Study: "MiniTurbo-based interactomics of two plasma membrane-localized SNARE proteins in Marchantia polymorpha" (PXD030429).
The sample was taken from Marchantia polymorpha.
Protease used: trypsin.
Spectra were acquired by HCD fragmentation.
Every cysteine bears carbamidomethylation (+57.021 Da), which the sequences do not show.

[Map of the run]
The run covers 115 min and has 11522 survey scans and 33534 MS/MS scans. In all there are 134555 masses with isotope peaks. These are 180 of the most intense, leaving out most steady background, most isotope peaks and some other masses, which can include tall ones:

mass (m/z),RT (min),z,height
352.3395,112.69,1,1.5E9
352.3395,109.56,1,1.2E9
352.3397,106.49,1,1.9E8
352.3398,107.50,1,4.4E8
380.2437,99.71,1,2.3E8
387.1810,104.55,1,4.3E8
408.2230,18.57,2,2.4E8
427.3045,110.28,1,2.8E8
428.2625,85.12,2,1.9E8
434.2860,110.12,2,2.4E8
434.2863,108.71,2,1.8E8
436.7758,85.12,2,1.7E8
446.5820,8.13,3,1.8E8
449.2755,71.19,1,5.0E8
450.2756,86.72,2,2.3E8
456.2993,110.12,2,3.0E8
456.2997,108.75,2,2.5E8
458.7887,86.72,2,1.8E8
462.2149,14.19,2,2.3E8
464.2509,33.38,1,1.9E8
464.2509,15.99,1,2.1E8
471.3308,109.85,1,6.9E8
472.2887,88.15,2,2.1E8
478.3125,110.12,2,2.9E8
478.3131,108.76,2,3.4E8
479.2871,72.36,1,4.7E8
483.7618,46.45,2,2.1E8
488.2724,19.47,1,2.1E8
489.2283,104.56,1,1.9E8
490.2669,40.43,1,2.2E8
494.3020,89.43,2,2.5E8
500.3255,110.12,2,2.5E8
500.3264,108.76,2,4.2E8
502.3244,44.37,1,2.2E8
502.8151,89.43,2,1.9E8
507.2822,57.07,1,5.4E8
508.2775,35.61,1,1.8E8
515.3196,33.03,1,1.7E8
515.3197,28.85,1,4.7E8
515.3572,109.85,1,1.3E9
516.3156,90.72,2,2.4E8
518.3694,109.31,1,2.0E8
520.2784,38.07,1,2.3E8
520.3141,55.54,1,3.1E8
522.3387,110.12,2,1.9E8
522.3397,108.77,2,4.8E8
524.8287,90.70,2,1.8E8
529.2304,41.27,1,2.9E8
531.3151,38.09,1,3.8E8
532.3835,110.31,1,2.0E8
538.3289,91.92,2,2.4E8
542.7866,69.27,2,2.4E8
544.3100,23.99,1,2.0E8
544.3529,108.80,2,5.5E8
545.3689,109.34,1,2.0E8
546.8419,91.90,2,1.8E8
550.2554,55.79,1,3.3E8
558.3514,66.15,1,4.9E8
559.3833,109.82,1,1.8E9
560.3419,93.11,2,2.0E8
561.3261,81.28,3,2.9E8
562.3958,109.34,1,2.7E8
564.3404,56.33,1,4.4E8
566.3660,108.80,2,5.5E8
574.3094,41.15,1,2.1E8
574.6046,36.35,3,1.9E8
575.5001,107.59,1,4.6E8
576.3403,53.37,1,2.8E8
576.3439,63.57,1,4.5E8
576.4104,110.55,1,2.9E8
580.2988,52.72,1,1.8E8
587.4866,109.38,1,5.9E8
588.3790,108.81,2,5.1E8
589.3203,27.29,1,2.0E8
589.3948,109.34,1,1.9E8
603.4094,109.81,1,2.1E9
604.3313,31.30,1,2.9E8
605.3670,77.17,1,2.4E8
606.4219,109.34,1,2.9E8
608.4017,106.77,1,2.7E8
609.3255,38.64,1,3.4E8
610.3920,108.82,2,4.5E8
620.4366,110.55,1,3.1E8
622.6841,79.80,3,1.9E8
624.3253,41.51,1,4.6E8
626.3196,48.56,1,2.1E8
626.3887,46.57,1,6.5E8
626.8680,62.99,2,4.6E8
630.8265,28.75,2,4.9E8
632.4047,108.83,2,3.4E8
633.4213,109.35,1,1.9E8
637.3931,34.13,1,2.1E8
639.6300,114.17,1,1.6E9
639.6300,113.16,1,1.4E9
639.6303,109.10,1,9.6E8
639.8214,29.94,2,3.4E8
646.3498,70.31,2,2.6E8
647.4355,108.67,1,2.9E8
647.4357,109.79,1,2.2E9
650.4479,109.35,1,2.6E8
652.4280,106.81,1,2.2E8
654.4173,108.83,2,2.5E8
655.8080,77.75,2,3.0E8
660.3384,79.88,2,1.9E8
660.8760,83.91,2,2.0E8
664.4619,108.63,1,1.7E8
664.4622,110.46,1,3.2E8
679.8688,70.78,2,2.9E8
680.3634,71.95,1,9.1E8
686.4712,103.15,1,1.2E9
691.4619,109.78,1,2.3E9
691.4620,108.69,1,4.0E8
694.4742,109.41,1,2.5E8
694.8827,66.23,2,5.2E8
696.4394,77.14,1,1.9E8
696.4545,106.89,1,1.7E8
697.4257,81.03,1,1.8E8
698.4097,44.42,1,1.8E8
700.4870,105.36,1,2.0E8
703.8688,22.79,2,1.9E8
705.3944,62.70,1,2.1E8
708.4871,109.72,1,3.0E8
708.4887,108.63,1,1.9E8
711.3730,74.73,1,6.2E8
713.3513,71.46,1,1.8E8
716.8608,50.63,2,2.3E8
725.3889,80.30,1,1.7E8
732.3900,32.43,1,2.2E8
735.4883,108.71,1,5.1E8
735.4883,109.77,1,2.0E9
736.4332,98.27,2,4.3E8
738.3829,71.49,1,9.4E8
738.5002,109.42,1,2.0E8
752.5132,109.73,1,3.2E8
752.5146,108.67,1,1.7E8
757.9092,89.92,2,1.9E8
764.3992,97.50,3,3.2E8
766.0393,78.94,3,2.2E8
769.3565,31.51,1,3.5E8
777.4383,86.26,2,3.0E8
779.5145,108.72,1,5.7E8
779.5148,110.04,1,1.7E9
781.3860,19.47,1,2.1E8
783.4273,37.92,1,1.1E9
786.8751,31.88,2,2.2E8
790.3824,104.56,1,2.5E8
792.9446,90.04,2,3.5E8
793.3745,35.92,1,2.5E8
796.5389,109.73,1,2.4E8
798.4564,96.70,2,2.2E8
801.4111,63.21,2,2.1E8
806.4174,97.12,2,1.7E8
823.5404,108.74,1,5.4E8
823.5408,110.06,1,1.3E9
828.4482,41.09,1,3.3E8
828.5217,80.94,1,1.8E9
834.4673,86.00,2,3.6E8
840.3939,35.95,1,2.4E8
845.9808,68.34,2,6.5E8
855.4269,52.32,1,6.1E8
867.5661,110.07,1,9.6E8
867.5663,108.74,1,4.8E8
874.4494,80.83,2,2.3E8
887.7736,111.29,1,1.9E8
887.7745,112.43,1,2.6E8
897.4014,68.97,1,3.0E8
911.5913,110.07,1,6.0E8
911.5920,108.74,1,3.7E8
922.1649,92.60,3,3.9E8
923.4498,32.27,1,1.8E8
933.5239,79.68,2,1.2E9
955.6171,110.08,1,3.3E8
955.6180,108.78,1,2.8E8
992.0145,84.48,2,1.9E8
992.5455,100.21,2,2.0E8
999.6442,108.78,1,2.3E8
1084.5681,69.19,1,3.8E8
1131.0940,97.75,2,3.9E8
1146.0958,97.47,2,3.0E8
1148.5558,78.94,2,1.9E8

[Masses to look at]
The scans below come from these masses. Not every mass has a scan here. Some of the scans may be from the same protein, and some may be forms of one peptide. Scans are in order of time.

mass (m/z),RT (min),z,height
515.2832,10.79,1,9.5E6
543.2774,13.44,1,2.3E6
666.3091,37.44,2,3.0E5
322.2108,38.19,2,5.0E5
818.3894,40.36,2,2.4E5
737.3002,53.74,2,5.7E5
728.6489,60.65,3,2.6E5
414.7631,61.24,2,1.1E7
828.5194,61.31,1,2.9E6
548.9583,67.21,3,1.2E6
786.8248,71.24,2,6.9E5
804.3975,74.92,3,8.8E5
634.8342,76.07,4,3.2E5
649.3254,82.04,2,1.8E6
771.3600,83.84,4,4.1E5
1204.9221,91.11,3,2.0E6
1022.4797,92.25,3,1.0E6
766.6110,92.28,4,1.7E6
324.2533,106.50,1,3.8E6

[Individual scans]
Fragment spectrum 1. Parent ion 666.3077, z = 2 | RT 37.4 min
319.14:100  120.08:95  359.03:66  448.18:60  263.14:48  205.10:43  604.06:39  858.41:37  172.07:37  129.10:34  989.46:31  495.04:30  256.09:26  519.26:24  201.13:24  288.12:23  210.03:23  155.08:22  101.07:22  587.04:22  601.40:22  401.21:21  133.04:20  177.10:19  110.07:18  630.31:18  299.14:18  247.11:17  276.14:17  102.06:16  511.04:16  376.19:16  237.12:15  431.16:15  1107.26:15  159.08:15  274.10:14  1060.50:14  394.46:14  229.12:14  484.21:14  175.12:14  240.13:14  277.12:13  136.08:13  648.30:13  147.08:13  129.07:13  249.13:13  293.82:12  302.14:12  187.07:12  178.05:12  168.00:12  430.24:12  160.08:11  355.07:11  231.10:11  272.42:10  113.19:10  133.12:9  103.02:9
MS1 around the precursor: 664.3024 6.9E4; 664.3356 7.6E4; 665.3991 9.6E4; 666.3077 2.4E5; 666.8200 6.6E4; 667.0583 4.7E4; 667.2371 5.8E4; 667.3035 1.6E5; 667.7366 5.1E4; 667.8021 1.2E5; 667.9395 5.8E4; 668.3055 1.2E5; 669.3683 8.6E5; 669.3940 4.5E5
Shortlist: no reliable match

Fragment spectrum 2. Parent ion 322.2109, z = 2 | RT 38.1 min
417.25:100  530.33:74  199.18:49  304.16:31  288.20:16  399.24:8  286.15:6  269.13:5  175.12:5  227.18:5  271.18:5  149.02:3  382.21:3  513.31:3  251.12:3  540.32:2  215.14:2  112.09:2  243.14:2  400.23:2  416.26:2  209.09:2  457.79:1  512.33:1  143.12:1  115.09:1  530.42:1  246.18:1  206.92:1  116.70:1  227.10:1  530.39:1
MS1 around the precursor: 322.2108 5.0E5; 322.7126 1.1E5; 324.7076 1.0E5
Shortlist: none found

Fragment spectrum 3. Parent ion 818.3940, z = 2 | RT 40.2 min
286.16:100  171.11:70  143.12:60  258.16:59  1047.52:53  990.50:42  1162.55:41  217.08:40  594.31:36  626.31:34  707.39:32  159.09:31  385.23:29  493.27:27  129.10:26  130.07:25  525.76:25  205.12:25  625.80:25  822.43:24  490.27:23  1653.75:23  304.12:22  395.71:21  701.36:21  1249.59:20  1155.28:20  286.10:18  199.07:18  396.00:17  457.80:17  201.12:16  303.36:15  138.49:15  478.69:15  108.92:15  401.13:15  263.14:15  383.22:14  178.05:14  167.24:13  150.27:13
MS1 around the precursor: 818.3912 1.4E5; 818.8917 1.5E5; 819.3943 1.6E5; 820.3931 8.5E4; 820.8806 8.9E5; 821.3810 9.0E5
Shortlist:
1) AVSESDGPADLTSTSAK (good)
Protein: Eukaryotic translation initiation factor 4 gamma 2 (AXG93_2145s1300, A0A176VZX5)
Fragment ions: 129.10 [y1-H2O], 143.12 [a2], 171.11 [b2], 201.12 [y2-NH3], 493.27 [y5], 594.31 [y6], 707.39 [y7], 822.43 [y8], 990.50 [y10], 1047.52 [y11], 1162.55 [y12], 1249.59 [y13]

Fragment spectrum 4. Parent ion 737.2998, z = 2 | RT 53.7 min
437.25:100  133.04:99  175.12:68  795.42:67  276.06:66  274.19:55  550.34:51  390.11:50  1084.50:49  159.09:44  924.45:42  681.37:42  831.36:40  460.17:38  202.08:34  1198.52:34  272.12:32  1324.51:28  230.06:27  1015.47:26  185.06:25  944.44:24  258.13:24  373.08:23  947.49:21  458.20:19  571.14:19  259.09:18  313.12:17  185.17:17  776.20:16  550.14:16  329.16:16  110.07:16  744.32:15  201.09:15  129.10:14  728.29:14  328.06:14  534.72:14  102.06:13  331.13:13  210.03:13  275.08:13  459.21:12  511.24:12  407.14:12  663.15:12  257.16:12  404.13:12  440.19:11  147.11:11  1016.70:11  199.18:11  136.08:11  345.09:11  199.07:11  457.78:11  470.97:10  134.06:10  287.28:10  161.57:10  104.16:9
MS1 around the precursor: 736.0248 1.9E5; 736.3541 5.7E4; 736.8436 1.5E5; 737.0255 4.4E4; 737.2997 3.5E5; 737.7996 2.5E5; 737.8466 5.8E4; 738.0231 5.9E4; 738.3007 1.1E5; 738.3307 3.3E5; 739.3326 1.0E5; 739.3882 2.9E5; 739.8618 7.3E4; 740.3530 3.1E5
Shortlist:
1) CDNCENMLYVR (firm)
Protein: Acetyl-coenzyme A carboxylase carboxyl transferase subunit beta, chloroplastic (accD, P12217)
Fragment ions: 102.06 [imm. E], 133.04 [a1], 136.08 [imm. Y], 175.12 [y1], 257.16 [y2-NH3], 274.19 [y2], 275.08 [NC internal], 276.06 [b2], 373.08 [b3-NH3], 390.11 [b3], 404.13 [NCE internal], 437.25 [y3], 550.14 [b4], 550.34 [y4], 681.37 [y5], 728.29 [prec-H2O++], 776.20 [b6-NH3], 795.42 [y6], 924.45 [y7], 1084.50 [y8], 1198.52 [y9]

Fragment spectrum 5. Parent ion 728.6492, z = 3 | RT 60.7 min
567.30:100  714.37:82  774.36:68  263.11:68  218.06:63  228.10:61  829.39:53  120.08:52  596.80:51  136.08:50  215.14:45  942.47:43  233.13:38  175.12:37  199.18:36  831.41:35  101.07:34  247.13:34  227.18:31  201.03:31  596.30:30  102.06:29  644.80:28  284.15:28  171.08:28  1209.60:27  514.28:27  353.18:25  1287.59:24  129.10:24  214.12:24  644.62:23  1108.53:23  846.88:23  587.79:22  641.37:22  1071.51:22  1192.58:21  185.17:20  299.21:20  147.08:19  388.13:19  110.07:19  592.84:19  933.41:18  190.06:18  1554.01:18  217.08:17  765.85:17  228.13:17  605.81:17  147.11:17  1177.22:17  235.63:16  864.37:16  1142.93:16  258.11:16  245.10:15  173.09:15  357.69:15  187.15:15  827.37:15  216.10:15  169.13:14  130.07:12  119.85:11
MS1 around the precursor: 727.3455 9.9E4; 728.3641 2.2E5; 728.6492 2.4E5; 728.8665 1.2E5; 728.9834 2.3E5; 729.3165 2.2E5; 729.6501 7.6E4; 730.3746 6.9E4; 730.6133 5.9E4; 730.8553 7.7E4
Shortlist:
1) GCTSSGSPYSEEIDFPHSAR (firm)
Protein: Ubiquitin-like protease family profile domain-containing protein (AXG93_4751s1090, A0A176VE77)
Fragment ions: 102.06 [imm. E], 110.07 [imm. H], 120.08 [imm. F], 136.08 [imm. Y], 175.12 [y1], 190.06 [a2], 218.06 [b2], 235.63 [y4++], 284.15 [y5++], 357.69 [y6++], 388.13 [b4-H2O], 567.30 [y5], 714.37 [y6], 765.85 [y13-NH3++], 774.36 [y13++], 829.39 [y7], 933.41 [y17++], 942.47 [y8], 1071.51 [y9], 1287.59 [y11]

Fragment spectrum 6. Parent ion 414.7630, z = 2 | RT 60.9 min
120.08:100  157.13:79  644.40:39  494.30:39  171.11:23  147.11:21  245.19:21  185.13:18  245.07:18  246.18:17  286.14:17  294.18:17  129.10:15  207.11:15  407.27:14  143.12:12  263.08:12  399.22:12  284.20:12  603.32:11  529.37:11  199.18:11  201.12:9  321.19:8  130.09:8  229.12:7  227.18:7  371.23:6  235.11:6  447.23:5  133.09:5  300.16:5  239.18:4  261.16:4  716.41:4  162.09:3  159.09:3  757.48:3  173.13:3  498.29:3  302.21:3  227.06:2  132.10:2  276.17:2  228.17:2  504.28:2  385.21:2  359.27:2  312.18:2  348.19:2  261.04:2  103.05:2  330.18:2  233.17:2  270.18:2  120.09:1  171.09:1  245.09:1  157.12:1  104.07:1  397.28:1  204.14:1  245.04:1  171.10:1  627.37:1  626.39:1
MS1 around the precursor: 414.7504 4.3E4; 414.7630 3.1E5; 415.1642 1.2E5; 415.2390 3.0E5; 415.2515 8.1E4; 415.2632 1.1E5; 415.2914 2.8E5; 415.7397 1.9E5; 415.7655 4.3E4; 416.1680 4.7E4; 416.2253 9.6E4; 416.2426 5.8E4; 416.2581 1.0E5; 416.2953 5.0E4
Shortlist:
1) ALDVVIAK (good)
Protein: Uncharacterized protein (AXG93_2953s1070, A0A176WNX4)
Fragment ions: 129.10 [y1-H2O], 130.09 [y1-NH3], 147.11 [y1], 157.13 [a2], 185.13 [b2], 201.12 [y2-NH3], 284.20 [VIA internal], 300.16 [b3], 371.23 [a4], 399.22 [b4], 498.29 [b5], 529.37 [y5], 626.39 [y6-H2O], 627.37 [y6-NH3], 644.40 [y6], 757.48 [y7]

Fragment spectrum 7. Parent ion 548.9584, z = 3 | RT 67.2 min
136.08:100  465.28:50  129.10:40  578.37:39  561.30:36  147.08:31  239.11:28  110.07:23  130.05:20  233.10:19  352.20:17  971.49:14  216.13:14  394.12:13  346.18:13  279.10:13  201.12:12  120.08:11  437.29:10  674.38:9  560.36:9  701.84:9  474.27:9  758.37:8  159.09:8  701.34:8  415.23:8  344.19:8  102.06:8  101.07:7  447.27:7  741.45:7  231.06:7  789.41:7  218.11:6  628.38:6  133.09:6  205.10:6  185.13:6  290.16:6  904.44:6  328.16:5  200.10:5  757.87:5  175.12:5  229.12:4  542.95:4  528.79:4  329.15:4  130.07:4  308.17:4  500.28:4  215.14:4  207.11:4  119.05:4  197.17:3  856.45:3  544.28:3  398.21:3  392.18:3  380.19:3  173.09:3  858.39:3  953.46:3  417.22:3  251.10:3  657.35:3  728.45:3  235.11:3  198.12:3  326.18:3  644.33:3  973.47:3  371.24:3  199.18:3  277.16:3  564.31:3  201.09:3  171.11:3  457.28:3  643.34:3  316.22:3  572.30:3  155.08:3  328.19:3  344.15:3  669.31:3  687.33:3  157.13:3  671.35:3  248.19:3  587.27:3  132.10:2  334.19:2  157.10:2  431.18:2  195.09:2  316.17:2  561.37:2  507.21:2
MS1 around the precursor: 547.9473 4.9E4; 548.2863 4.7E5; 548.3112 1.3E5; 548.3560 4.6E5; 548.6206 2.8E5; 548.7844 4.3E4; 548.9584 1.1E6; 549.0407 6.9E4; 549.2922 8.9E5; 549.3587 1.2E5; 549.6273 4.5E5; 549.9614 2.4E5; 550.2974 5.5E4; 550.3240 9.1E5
Shortlist:
1) KIDDDWELKRPDL isolated at M+2 (tentative)
Protein: Ubiquitin-like protease family profile domain-containing protein (AXG93_4751s1090, A0A176VE77), if the peptide is right
Fragment ions: 102.06 [imm. E], 132.10 [y1], 159.09 [imm. W], 229.12 [y2-H2O], 371.24 [y6++], 500.28 [y4], 528.79 [y8++], 587.27 [b5], 628.38 [y5], 701.34 [y11++], 701.84 [y11++ 13C], 741.45 [y6], 757.87 [y12++], 758.37 [y12++ 13C]

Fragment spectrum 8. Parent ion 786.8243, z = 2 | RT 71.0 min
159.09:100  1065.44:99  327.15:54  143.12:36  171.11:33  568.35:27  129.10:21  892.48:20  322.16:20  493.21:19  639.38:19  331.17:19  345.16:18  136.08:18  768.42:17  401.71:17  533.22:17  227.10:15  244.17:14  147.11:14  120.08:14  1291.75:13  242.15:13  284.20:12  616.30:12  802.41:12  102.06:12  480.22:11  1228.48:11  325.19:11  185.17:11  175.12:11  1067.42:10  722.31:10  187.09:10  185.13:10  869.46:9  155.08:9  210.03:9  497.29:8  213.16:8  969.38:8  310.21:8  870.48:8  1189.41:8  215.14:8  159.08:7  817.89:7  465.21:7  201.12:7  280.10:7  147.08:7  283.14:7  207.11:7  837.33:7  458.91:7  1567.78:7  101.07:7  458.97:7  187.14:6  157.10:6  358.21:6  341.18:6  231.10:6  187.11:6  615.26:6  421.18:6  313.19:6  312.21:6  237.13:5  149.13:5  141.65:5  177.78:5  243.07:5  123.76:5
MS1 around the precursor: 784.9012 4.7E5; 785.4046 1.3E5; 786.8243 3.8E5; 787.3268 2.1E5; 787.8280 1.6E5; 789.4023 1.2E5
Shortlist:
1) GTWYPMDEDMTAR (good)
Protein: Acetyl-coenzyme A carboxylase carboxyl transferase subunit beta, chloroplastic (accD, P12217)
Fragment ions: 102.06 [imm. E], 136.08 [imm. Y], 159.08 [b2], 159.09 [imm. W], 175.12 [y1], 327.15 [b3-H2O], 345.16 [b3], 533.22 [y9++], 722.31 [y6], 837.33 [y7], 1065.44 [y9], 1228.48 [y10]

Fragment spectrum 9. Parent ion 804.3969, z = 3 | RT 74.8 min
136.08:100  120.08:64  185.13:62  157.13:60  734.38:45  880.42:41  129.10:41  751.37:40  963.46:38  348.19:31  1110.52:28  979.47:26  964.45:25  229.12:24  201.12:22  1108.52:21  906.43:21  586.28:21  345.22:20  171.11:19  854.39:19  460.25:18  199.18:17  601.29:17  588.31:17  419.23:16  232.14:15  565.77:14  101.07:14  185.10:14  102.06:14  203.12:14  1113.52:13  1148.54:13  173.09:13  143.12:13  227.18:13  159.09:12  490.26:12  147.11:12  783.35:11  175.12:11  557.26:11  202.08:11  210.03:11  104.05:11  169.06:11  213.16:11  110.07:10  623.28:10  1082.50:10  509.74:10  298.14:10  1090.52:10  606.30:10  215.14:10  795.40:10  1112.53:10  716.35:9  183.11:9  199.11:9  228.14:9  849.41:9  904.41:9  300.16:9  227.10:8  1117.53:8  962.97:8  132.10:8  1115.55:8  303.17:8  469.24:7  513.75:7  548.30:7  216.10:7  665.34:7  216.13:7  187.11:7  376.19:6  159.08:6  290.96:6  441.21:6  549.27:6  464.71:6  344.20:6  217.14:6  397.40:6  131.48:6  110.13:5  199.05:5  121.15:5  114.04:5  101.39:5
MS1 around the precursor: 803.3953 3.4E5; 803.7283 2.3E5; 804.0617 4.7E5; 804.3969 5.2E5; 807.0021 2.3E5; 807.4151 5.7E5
Shortlist:
1) LAYPSKEDPEAVEVEYQDLGR isolated at M+3 (firm)
Protein: Ubiquitin-like protease family profile domain-containing protein (AXG93_4751s1090, A0A176VE77)
Fragment ions: 101.07 [imm. Q], 102.06 [imm. E], 136.08 [imm. Y], 157.13 [a2], 175.12 [y1], 185.13 [b2], 232.14 [y2], 298.14 [PEA internal], 300.16 [EAV internal], 345.22 [y3], 348.19 [b3], 376.19 [y6++], 460.25 [y4], 557.26 [b10-NH3++], 565.77 [b10++], 588.31 [y5], 601.29 [b11++], 751.37 [y6], 880.42 [y7], 979.47 [y8], 1090.52 [y9-H2O], 1108.52 [y9], 1112.53 [y19++], 1113.52 [b10-NH3], 1117.53 [b20++]

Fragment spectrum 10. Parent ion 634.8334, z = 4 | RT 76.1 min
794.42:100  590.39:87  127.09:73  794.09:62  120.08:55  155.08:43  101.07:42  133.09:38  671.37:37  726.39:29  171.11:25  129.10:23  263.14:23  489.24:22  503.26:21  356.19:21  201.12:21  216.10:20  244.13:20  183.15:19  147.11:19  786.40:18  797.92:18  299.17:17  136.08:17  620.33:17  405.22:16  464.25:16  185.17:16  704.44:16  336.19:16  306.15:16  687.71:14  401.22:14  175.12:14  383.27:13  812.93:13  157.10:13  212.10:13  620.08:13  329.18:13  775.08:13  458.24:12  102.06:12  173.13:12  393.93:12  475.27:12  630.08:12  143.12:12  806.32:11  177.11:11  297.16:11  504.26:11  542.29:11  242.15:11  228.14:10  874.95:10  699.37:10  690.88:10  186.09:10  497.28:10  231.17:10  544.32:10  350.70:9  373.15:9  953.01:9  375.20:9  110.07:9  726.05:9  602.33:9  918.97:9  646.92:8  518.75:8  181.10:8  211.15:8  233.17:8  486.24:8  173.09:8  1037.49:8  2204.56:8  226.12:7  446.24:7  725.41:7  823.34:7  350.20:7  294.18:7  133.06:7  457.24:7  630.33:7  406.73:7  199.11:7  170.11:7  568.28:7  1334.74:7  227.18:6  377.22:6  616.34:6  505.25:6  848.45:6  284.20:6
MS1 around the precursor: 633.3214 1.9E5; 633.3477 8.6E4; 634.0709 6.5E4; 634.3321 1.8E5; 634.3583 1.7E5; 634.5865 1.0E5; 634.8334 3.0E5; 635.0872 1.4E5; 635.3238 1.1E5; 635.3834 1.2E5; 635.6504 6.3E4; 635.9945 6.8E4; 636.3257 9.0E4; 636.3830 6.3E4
Shortlist:
1) GPGFDRPLAGADRPLLDSPLGQER isolated at M+2 (good)
Protein: Eukaryotic translation initiation factor 4 gamma 2 (AXG93_2145s1300, A0A176VZX5)
Fragment ions: 101.07 [imm. Q], 102.06 [imm. E], 120.08 [imm. F], 127.09 [a2], 155.08 [b2], 175.12 [y1], 212.10 [b3], 242.15 [LAG internal], 299.17 [LGQ internal], 350.20 [y6++], 350.70 [y6++ 13C], 489.24 [y4], 602.33 [y5], 620.08 [y23++++], 620.33 [y23++++ 13C], 630.08 [prec-NH3++++], 630.33 [prec-NH3++++ 13C], 687.71 [y19+++], 690.88 [y12++], 699.37 [y6], 726.05 [y20+++], 726.39 [y20+++ 13C], 775.08 [y21+++], 786.40 [y7], 794.09 [y22+++], 794.42 [y22+++ 13C], 874.95 [b17++], 953.01 [y18++]

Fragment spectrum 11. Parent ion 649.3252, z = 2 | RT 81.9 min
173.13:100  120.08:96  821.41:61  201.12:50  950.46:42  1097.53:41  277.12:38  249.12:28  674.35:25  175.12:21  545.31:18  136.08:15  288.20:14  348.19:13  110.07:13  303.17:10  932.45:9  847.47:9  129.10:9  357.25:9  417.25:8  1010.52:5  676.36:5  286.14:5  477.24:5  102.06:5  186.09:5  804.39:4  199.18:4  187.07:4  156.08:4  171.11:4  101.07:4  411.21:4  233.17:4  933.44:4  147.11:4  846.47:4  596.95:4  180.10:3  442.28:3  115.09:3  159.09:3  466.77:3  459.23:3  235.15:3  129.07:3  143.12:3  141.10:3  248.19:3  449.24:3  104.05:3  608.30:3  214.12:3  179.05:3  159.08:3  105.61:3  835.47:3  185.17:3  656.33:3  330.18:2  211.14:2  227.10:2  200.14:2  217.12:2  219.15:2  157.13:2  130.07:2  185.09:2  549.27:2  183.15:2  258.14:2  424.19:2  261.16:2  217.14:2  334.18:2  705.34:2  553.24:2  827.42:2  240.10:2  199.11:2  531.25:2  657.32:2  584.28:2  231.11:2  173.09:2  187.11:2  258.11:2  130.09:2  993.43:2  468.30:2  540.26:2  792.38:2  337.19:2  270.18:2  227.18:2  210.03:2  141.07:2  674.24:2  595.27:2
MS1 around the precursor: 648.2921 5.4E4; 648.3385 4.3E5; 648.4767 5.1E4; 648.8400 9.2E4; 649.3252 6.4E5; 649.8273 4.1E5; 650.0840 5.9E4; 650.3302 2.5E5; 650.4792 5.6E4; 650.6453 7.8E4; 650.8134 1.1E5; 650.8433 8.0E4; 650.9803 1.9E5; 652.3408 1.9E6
Shortlist:
1) SLFEFEQELR (firm)
Protein: Ubiquitin-like protease family profile domain-containing protein (AXG93_4751s1090, A0A176VE77)
Fragment ions: 101.07 [imm. Q], 102.06 [imm. E], 120.08 [imm. F], 173.13 [a2], 175.12 [y1], 201.12 [b2], 233.17 [LF-CO internal], 240.10 [EQ-H2O internal], 249.12 [FE-CO internal], 258.11 [EQ internal], 261.16 [LF internal], 277.12 [FE internal], 288.20 [y2], 330.18 [b3-H2O], 348.19 [b3], 411.21 [y6++], 417.25 [y3], 424.19 [FEF internal], 449.24 [a4], 459.23 [b4-H2O], 477.24 [b4], 540.26 [y8-H2O++], 545.31 [y4], 549.27 [y8++], 656.33 [y5-H2O], 657.32 [y5-NH3], 674.35 [y5], 804.39 [y6-NH3], 821.41 [y6], 932.45 [y7-H2O], 933.44 [y7-NH3], 950.46 [y7], 993.43 [b8-NH3], 1097.53 [y8]

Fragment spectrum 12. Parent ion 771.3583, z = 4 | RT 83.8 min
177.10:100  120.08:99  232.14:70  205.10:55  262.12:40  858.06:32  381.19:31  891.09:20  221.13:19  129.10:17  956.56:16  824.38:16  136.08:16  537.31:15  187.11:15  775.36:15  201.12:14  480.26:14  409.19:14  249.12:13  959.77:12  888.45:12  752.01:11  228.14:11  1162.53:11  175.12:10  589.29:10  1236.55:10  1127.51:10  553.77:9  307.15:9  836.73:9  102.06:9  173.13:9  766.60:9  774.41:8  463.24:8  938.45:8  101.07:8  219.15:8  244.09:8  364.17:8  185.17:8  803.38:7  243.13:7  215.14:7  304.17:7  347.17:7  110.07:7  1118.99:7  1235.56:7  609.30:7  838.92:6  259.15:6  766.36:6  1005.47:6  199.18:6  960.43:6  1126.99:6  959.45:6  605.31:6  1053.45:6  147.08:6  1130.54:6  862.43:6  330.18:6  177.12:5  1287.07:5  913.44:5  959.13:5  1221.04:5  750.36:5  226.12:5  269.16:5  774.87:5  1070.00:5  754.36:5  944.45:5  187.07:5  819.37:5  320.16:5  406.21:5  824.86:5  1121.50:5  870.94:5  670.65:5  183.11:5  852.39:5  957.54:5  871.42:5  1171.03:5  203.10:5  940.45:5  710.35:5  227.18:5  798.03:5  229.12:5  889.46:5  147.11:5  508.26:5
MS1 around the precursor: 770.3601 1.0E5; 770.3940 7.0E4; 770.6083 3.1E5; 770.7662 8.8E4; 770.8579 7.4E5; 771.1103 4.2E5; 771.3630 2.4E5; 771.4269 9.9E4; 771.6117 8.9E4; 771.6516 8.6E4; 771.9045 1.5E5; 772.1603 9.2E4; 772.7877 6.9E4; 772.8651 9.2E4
Shortlist:
1) GFGFVTFADEN[+0.9840]AM[+15.9949]KEAIESMNGKELDGR isolated at M+2 (good)
Protein: RRM domain-containing protein (MARPO_0069s0062, A0A2R6WPF3)
Fragment ions: 102.06 [imm. E], 120.08 [imm. F], 173.13 [VT-CO internal], 175.12 [y1], 177.10 [a2], 183.11 [VT-H2O internal], 187.07 [AD internal], 201.12 [VT internal], 205.10 [b2], 215.14 [IE-CO internal], 221.13 [TF-CO internal], 229.12 [LD internal], 232.14 [y2], 243.13 [IE internal], 249.12 [TF internal], 262.12 [b3], 304.17 [GFV internal], 320.16 [TFA internal], 347.17 [y3], 381.19 [a4], 409.19 [b4], 480.26 [a5], 508.26 [b5], 553.77 [y10++], 589.29 [y5], 609.30 [b6], 670.65 [y18+++], 710.35 [y13++], 752.01 [y20+++], 766.36 [prec-H2O++++], 766.60 [prec-NH3++++], 774.41 [y7], 774.87 [y14++], 838.92 [y15++], 871.42 [y8-NH3], 888.45 [y8], 940.45 [y25+++], 959.45 [y26+++], 1005.47 [y18++], 1053.45 [b10-H2O], 1070.00 [y19++], 1118.99 [y20-NH3++], 1127.51 [y20++], 1235.56 [y11], 1236.55 [y22++], 1287.07 [y23++]

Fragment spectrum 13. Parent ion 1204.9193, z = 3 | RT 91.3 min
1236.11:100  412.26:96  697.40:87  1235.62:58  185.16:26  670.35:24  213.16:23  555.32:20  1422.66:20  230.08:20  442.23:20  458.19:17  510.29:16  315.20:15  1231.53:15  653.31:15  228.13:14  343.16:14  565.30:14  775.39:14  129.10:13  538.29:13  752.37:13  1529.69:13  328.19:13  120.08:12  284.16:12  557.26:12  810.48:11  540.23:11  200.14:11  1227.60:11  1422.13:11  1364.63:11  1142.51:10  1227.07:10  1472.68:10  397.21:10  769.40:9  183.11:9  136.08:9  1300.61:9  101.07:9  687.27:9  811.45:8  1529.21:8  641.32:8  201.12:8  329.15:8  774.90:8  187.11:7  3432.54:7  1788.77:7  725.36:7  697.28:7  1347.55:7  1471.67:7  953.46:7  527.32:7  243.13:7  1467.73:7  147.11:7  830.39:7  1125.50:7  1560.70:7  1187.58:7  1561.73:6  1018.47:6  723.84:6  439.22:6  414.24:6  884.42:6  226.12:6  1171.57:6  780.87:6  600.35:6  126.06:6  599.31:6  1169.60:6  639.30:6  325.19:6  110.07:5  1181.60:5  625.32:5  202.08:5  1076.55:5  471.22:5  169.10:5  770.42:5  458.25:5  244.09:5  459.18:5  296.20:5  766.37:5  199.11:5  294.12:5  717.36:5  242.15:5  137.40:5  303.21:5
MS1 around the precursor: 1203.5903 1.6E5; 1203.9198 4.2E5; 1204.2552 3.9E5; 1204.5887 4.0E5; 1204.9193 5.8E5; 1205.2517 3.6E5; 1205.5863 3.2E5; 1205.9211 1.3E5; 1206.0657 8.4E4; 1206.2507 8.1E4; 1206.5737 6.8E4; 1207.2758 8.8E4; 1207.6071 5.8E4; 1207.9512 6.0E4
Shortlist:
1) LVDNLDVDEEPPQ[+0.9840]LEFVVDDDFEELPPAERK (fair)
2) LVDNLDVDEEPPQLEFVVDDDFEELPPAERK isolated at M+1 (speculative)
The extra dalton could be deamidation or an isotope peak.
Protein: Ubiquitin-like protease family profile domain-containing protein (AXG93_4751s1090, A0A176VE77)
Fragment ions, taking the likeliest candidate: 120.08 [imm. F], 129.10 [y1-H2O], 147.11 [y1], 169.10 [PA internal], 185.16 [a2], 200.14 [NL-CO internal], 202.08 [DN-CO internal], 213.16 [b2], 228.13 [NL internal], 230.08 [DN internal], 243.13 [Q[+0.9840]L internal], 303.21 [y2], 328.19 [b3], 343.16 [DNL internal], 414.24 [a4], 442.23 [b4], 458.19 [DNLD internal], 527.32 [a5], 538.29 [b5-NH3], 555.32 [b5], 599.31 [y10-H2O++], 600.35 [y5], 653.31 [b6-NH3], 670.35 [b6], 697.40 [y6], 752.37 [b7-NH3], 769.40 [b7], 780.87 [y13++], 810.48 [y7], 830.39 [y14++], 953.46 [y16++], 1125.50 [b10-NH3], 1142.51 [b10], 1187.58 [y20++], 1227.60 [y21-NH3++], 1236.11 [y21++], 1300.61 [y22++], 1422.66 [y24++], 1529.69 [y26++], 1560.70 [y13], 1561.73 [b14-NH3]

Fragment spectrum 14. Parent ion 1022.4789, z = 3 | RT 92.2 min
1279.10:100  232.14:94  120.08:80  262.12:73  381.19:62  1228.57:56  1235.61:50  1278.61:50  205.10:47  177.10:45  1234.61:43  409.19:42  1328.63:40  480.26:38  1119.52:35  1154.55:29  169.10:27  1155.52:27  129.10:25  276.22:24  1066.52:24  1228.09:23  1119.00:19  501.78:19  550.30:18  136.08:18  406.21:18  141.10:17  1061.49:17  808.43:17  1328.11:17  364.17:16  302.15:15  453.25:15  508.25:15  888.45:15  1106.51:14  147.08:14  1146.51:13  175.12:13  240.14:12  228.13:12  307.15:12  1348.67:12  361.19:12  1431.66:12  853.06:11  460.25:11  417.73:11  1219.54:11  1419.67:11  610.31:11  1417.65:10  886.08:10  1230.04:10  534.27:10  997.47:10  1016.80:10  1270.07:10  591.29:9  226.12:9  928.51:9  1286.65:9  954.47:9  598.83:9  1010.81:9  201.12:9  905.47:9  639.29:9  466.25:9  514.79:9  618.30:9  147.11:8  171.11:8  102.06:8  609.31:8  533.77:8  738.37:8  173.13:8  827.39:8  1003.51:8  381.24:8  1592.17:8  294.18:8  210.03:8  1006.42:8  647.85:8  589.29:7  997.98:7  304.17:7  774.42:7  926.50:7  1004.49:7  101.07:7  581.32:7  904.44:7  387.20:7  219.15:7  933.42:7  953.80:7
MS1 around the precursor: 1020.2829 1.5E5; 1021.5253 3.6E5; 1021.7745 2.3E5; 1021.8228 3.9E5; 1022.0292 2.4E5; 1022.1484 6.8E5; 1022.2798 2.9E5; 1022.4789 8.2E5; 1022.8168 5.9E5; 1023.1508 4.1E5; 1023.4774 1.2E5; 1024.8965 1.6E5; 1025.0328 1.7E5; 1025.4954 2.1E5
Shortlist:
1) GFGFVTFADENAMKEAIESMNGKELDGR isolated at M+2 (good)
Protein: RRM domain-containing protein (MARPO_0069s0062, A0A2R6WPF3)
Fragment ions: 102.06 [imm. E], 120.08 [imm. F], 175.12 [y1], 177.10 [a2], 205.10 [b2], 232.14 [y2], 262.12 [b3], 304.17 [GFV internal], 381.19 [a4], 409.19 [b4], 460.25 [y4], 480.26 [a5], 508.25 [b5], 589.29 [y5], 591.29 [b6-H2O], 609.31 [b6], 610.31 [b6 13C], 618.30 [y11++], 738.37 [b7-H2O], 774.42 [y7], 827.39 [b8], 888.45 [y8], 904.44 [y16++], 1061.49 [y19++], 1106.51 [y10], 1119.00 [y20++], 1154.55 [y21++], 1219.54 [y22-NH3++], 1228.09 [y22++], 1270.07 [y23-NH3++], 1278.61 [y23++], 1328.11 [y24++], 1348.67 [y12], 1419.67 [y13]

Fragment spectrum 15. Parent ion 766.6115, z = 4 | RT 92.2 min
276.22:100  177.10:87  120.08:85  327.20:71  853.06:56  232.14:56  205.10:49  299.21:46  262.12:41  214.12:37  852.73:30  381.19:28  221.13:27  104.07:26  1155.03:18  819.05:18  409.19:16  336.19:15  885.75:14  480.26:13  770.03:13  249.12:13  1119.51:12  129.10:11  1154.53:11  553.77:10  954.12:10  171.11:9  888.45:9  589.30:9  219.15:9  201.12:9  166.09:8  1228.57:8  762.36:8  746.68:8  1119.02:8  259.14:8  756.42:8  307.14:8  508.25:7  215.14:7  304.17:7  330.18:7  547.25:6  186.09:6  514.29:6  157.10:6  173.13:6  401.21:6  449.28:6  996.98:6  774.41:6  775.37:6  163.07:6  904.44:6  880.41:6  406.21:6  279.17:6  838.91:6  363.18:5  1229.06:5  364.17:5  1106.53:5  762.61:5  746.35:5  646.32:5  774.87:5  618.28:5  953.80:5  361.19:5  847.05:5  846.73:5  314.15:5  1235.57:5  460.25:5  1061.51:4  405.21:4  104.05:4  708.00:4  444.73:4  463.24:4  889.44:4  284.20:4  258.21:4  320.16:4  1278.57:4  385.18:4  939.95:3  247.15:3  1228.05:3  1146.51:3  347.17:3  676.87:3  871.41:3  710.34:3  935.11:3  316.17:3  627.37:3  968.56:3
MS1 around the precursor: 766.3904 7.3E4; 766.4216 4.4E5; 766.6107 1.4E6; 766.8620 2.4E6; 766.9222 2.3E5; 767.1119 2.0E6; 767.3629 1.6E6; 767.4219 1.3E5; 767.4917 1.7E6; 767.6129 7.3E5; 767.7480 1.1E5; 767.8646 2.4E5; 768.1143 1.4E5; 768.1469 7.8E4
Shortlist:
1) GFGFVTFADENAMKEAIESMNGKELDGR (firm)
Protein: RRM domain-containing protein (MARPO_0069s0062, A0A2R6WPF3)
Fragment ions: 104.05 [imm. M], 120.08 [imm. F], 173.13 [VT-CO internal], 177.10 [a2], 186.09 [NA internal], 201.12 [VT internal], 205.10 [b2], 219.15 [FV-CO internal], 221.13 [TF-CO internal], 232.14 [y2], 247.15 [FV internal], 249.12 [TF internal], 262.12 [b3], 304.17 [GFV internal], 320.16 [TFA internal], 347.17 [y3], 381.19 [a4], 405.21 [GFVT internal], 409.19 [b4], 444.73 [y8++], 460.25 [y4], 480.26 [a5], 508.25 [b5], 553.77 [y10++], 589.30 [y5], 618.28 [y11++], 708.00 [y19+++], 710.34 [y13++], 746.35 [y20+++], 746.68 [y20+++ 13C], 762.36 [prec-NH3++++], 762.61 [prec-NH3++++ 13C], 770.03 [y21+++], 774.41 [y7], 774.87 [y14++], 775.37 [y14++ 13C], 819.05 [y22+++], 838.91 [y15++], 852.73 [y23+++], 853.06 [y23+++ 13C], 885.75 [y24+++], 888.45 [y8], 904.44 [y16++], 939.95 [y17++], 953.80 [y26+++], 996.98 [y18++], 1061.51 [y19++], 1106.53 [y10], 1119.02 [y20++], 1119.51 [y20++ 13C], 1154.53 [y21++], 1155.03 [y21++ 13C], 1228.05 [y22++], 1229.06 [b23-H2O++], 1235.57 [y11], 1278.57 [y23++]

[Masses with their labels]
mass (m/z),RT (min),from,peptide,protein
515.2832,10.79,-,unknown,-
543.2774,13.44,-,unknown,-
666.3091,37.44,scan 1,unknown,-
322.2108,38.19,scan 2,unknown,-
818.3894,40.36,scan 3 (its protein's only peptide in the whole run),AVSESDGPADLTSTSAK,Eukaryotic translation initiation factor 4 gamma 2 (A0A176VZX5) (rests on one peptide)
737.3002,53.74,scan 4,CDNCENMLYVR,accD
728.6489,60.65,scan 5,GCTSSGSPYSEEIDFPHSAR,Ubiquitin-like protease family profile domain-containing protein (A0A176VE77)
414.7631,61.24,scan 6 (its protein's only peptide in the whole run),ALDVVIAK,Uncharacterized protein (A0A176WNX4) (rests on one peptide)
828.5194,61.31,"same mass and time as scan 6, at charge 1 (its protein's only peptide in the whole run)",ALDVVIAK,Uncharacterized protein (A0A176WNX4) (rests on one peptide)
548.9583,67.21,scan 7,KIDDDWELKRPDL isolated at M+2 (uncertain),"Ubiquitin-like protease family profile domain-containing protein (A0A176VE77), if the peptide is right"
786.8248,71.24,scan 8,GTWYPMDEDMTAR,accD
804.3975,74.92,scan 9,LAYPSKEDPEAVEVEYQDLGR isolated at M+3,Ubiquitin-like protease family profile domain-containing protein (A0A176VE77)
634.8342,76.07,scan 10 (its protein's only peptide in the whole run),GPGFDRPLAGADRPLLDSPLGQER isolated at M+2,Eukaryotic translation initiation factor 4 gamma 2 (A0A176VZX5) (rests on one peptide)
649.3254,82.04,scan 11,SLFEFEQELR,Ubiquitin-like protease family profile domain-containing protein (A0A176VE77)
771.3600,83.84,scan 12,GFGFVTFADEN[+0.9840]AM[+15.9949]KEAIESMNGKELDGR isolated at M+2,RRM domain-containing protein (A0A2R6WPF3)
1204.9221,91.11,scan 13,LVDNLDVDEEPPQ[+0.9840]LEFVVDDDFEELPPAERK (uncertain),Ubiquitin-like protease family profile domain-containing protein (A0A176VE77)
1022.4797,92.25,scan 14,GFGFVTFADENAMKEAIESMNGKELDGR isolated at M+2,RRM domain-containing protein (A0A2R6WPF3)
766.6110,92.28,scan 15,GFGFVTFADENAMKEAIESMNGKELDGR,RRM domain-containing protein (A0A2R6WPF3)
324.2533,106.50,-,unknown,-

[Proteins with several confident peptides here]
- Scans 3 and 10: 2 peptides of Eukaryotic translation initiation factor 4 gamma 2 (AXG93_2145s1300, A0A176VZX5). These scans cover residues 1205-1221 and 2181-2204 of its 2629 residues.
- Scans 4 and 8: 2 peptides of Acetyl-coenzyme A carboxylase carboxyl transferase subunit beta, chloroplastic (accD, P12217). These scans cover residues 51-61 and 92-104 of its 316 residues.
- Scans 5, 9, 11 and 13: 4 peptides of Ubiquitin-like protease family profile domain-containing protein (AXG93_4751s1090, A0A176VE77). These scans cover residues 19-49, 84-93, 289-308 and 483-503 of its 891 residues. Scan 7 may belong here too.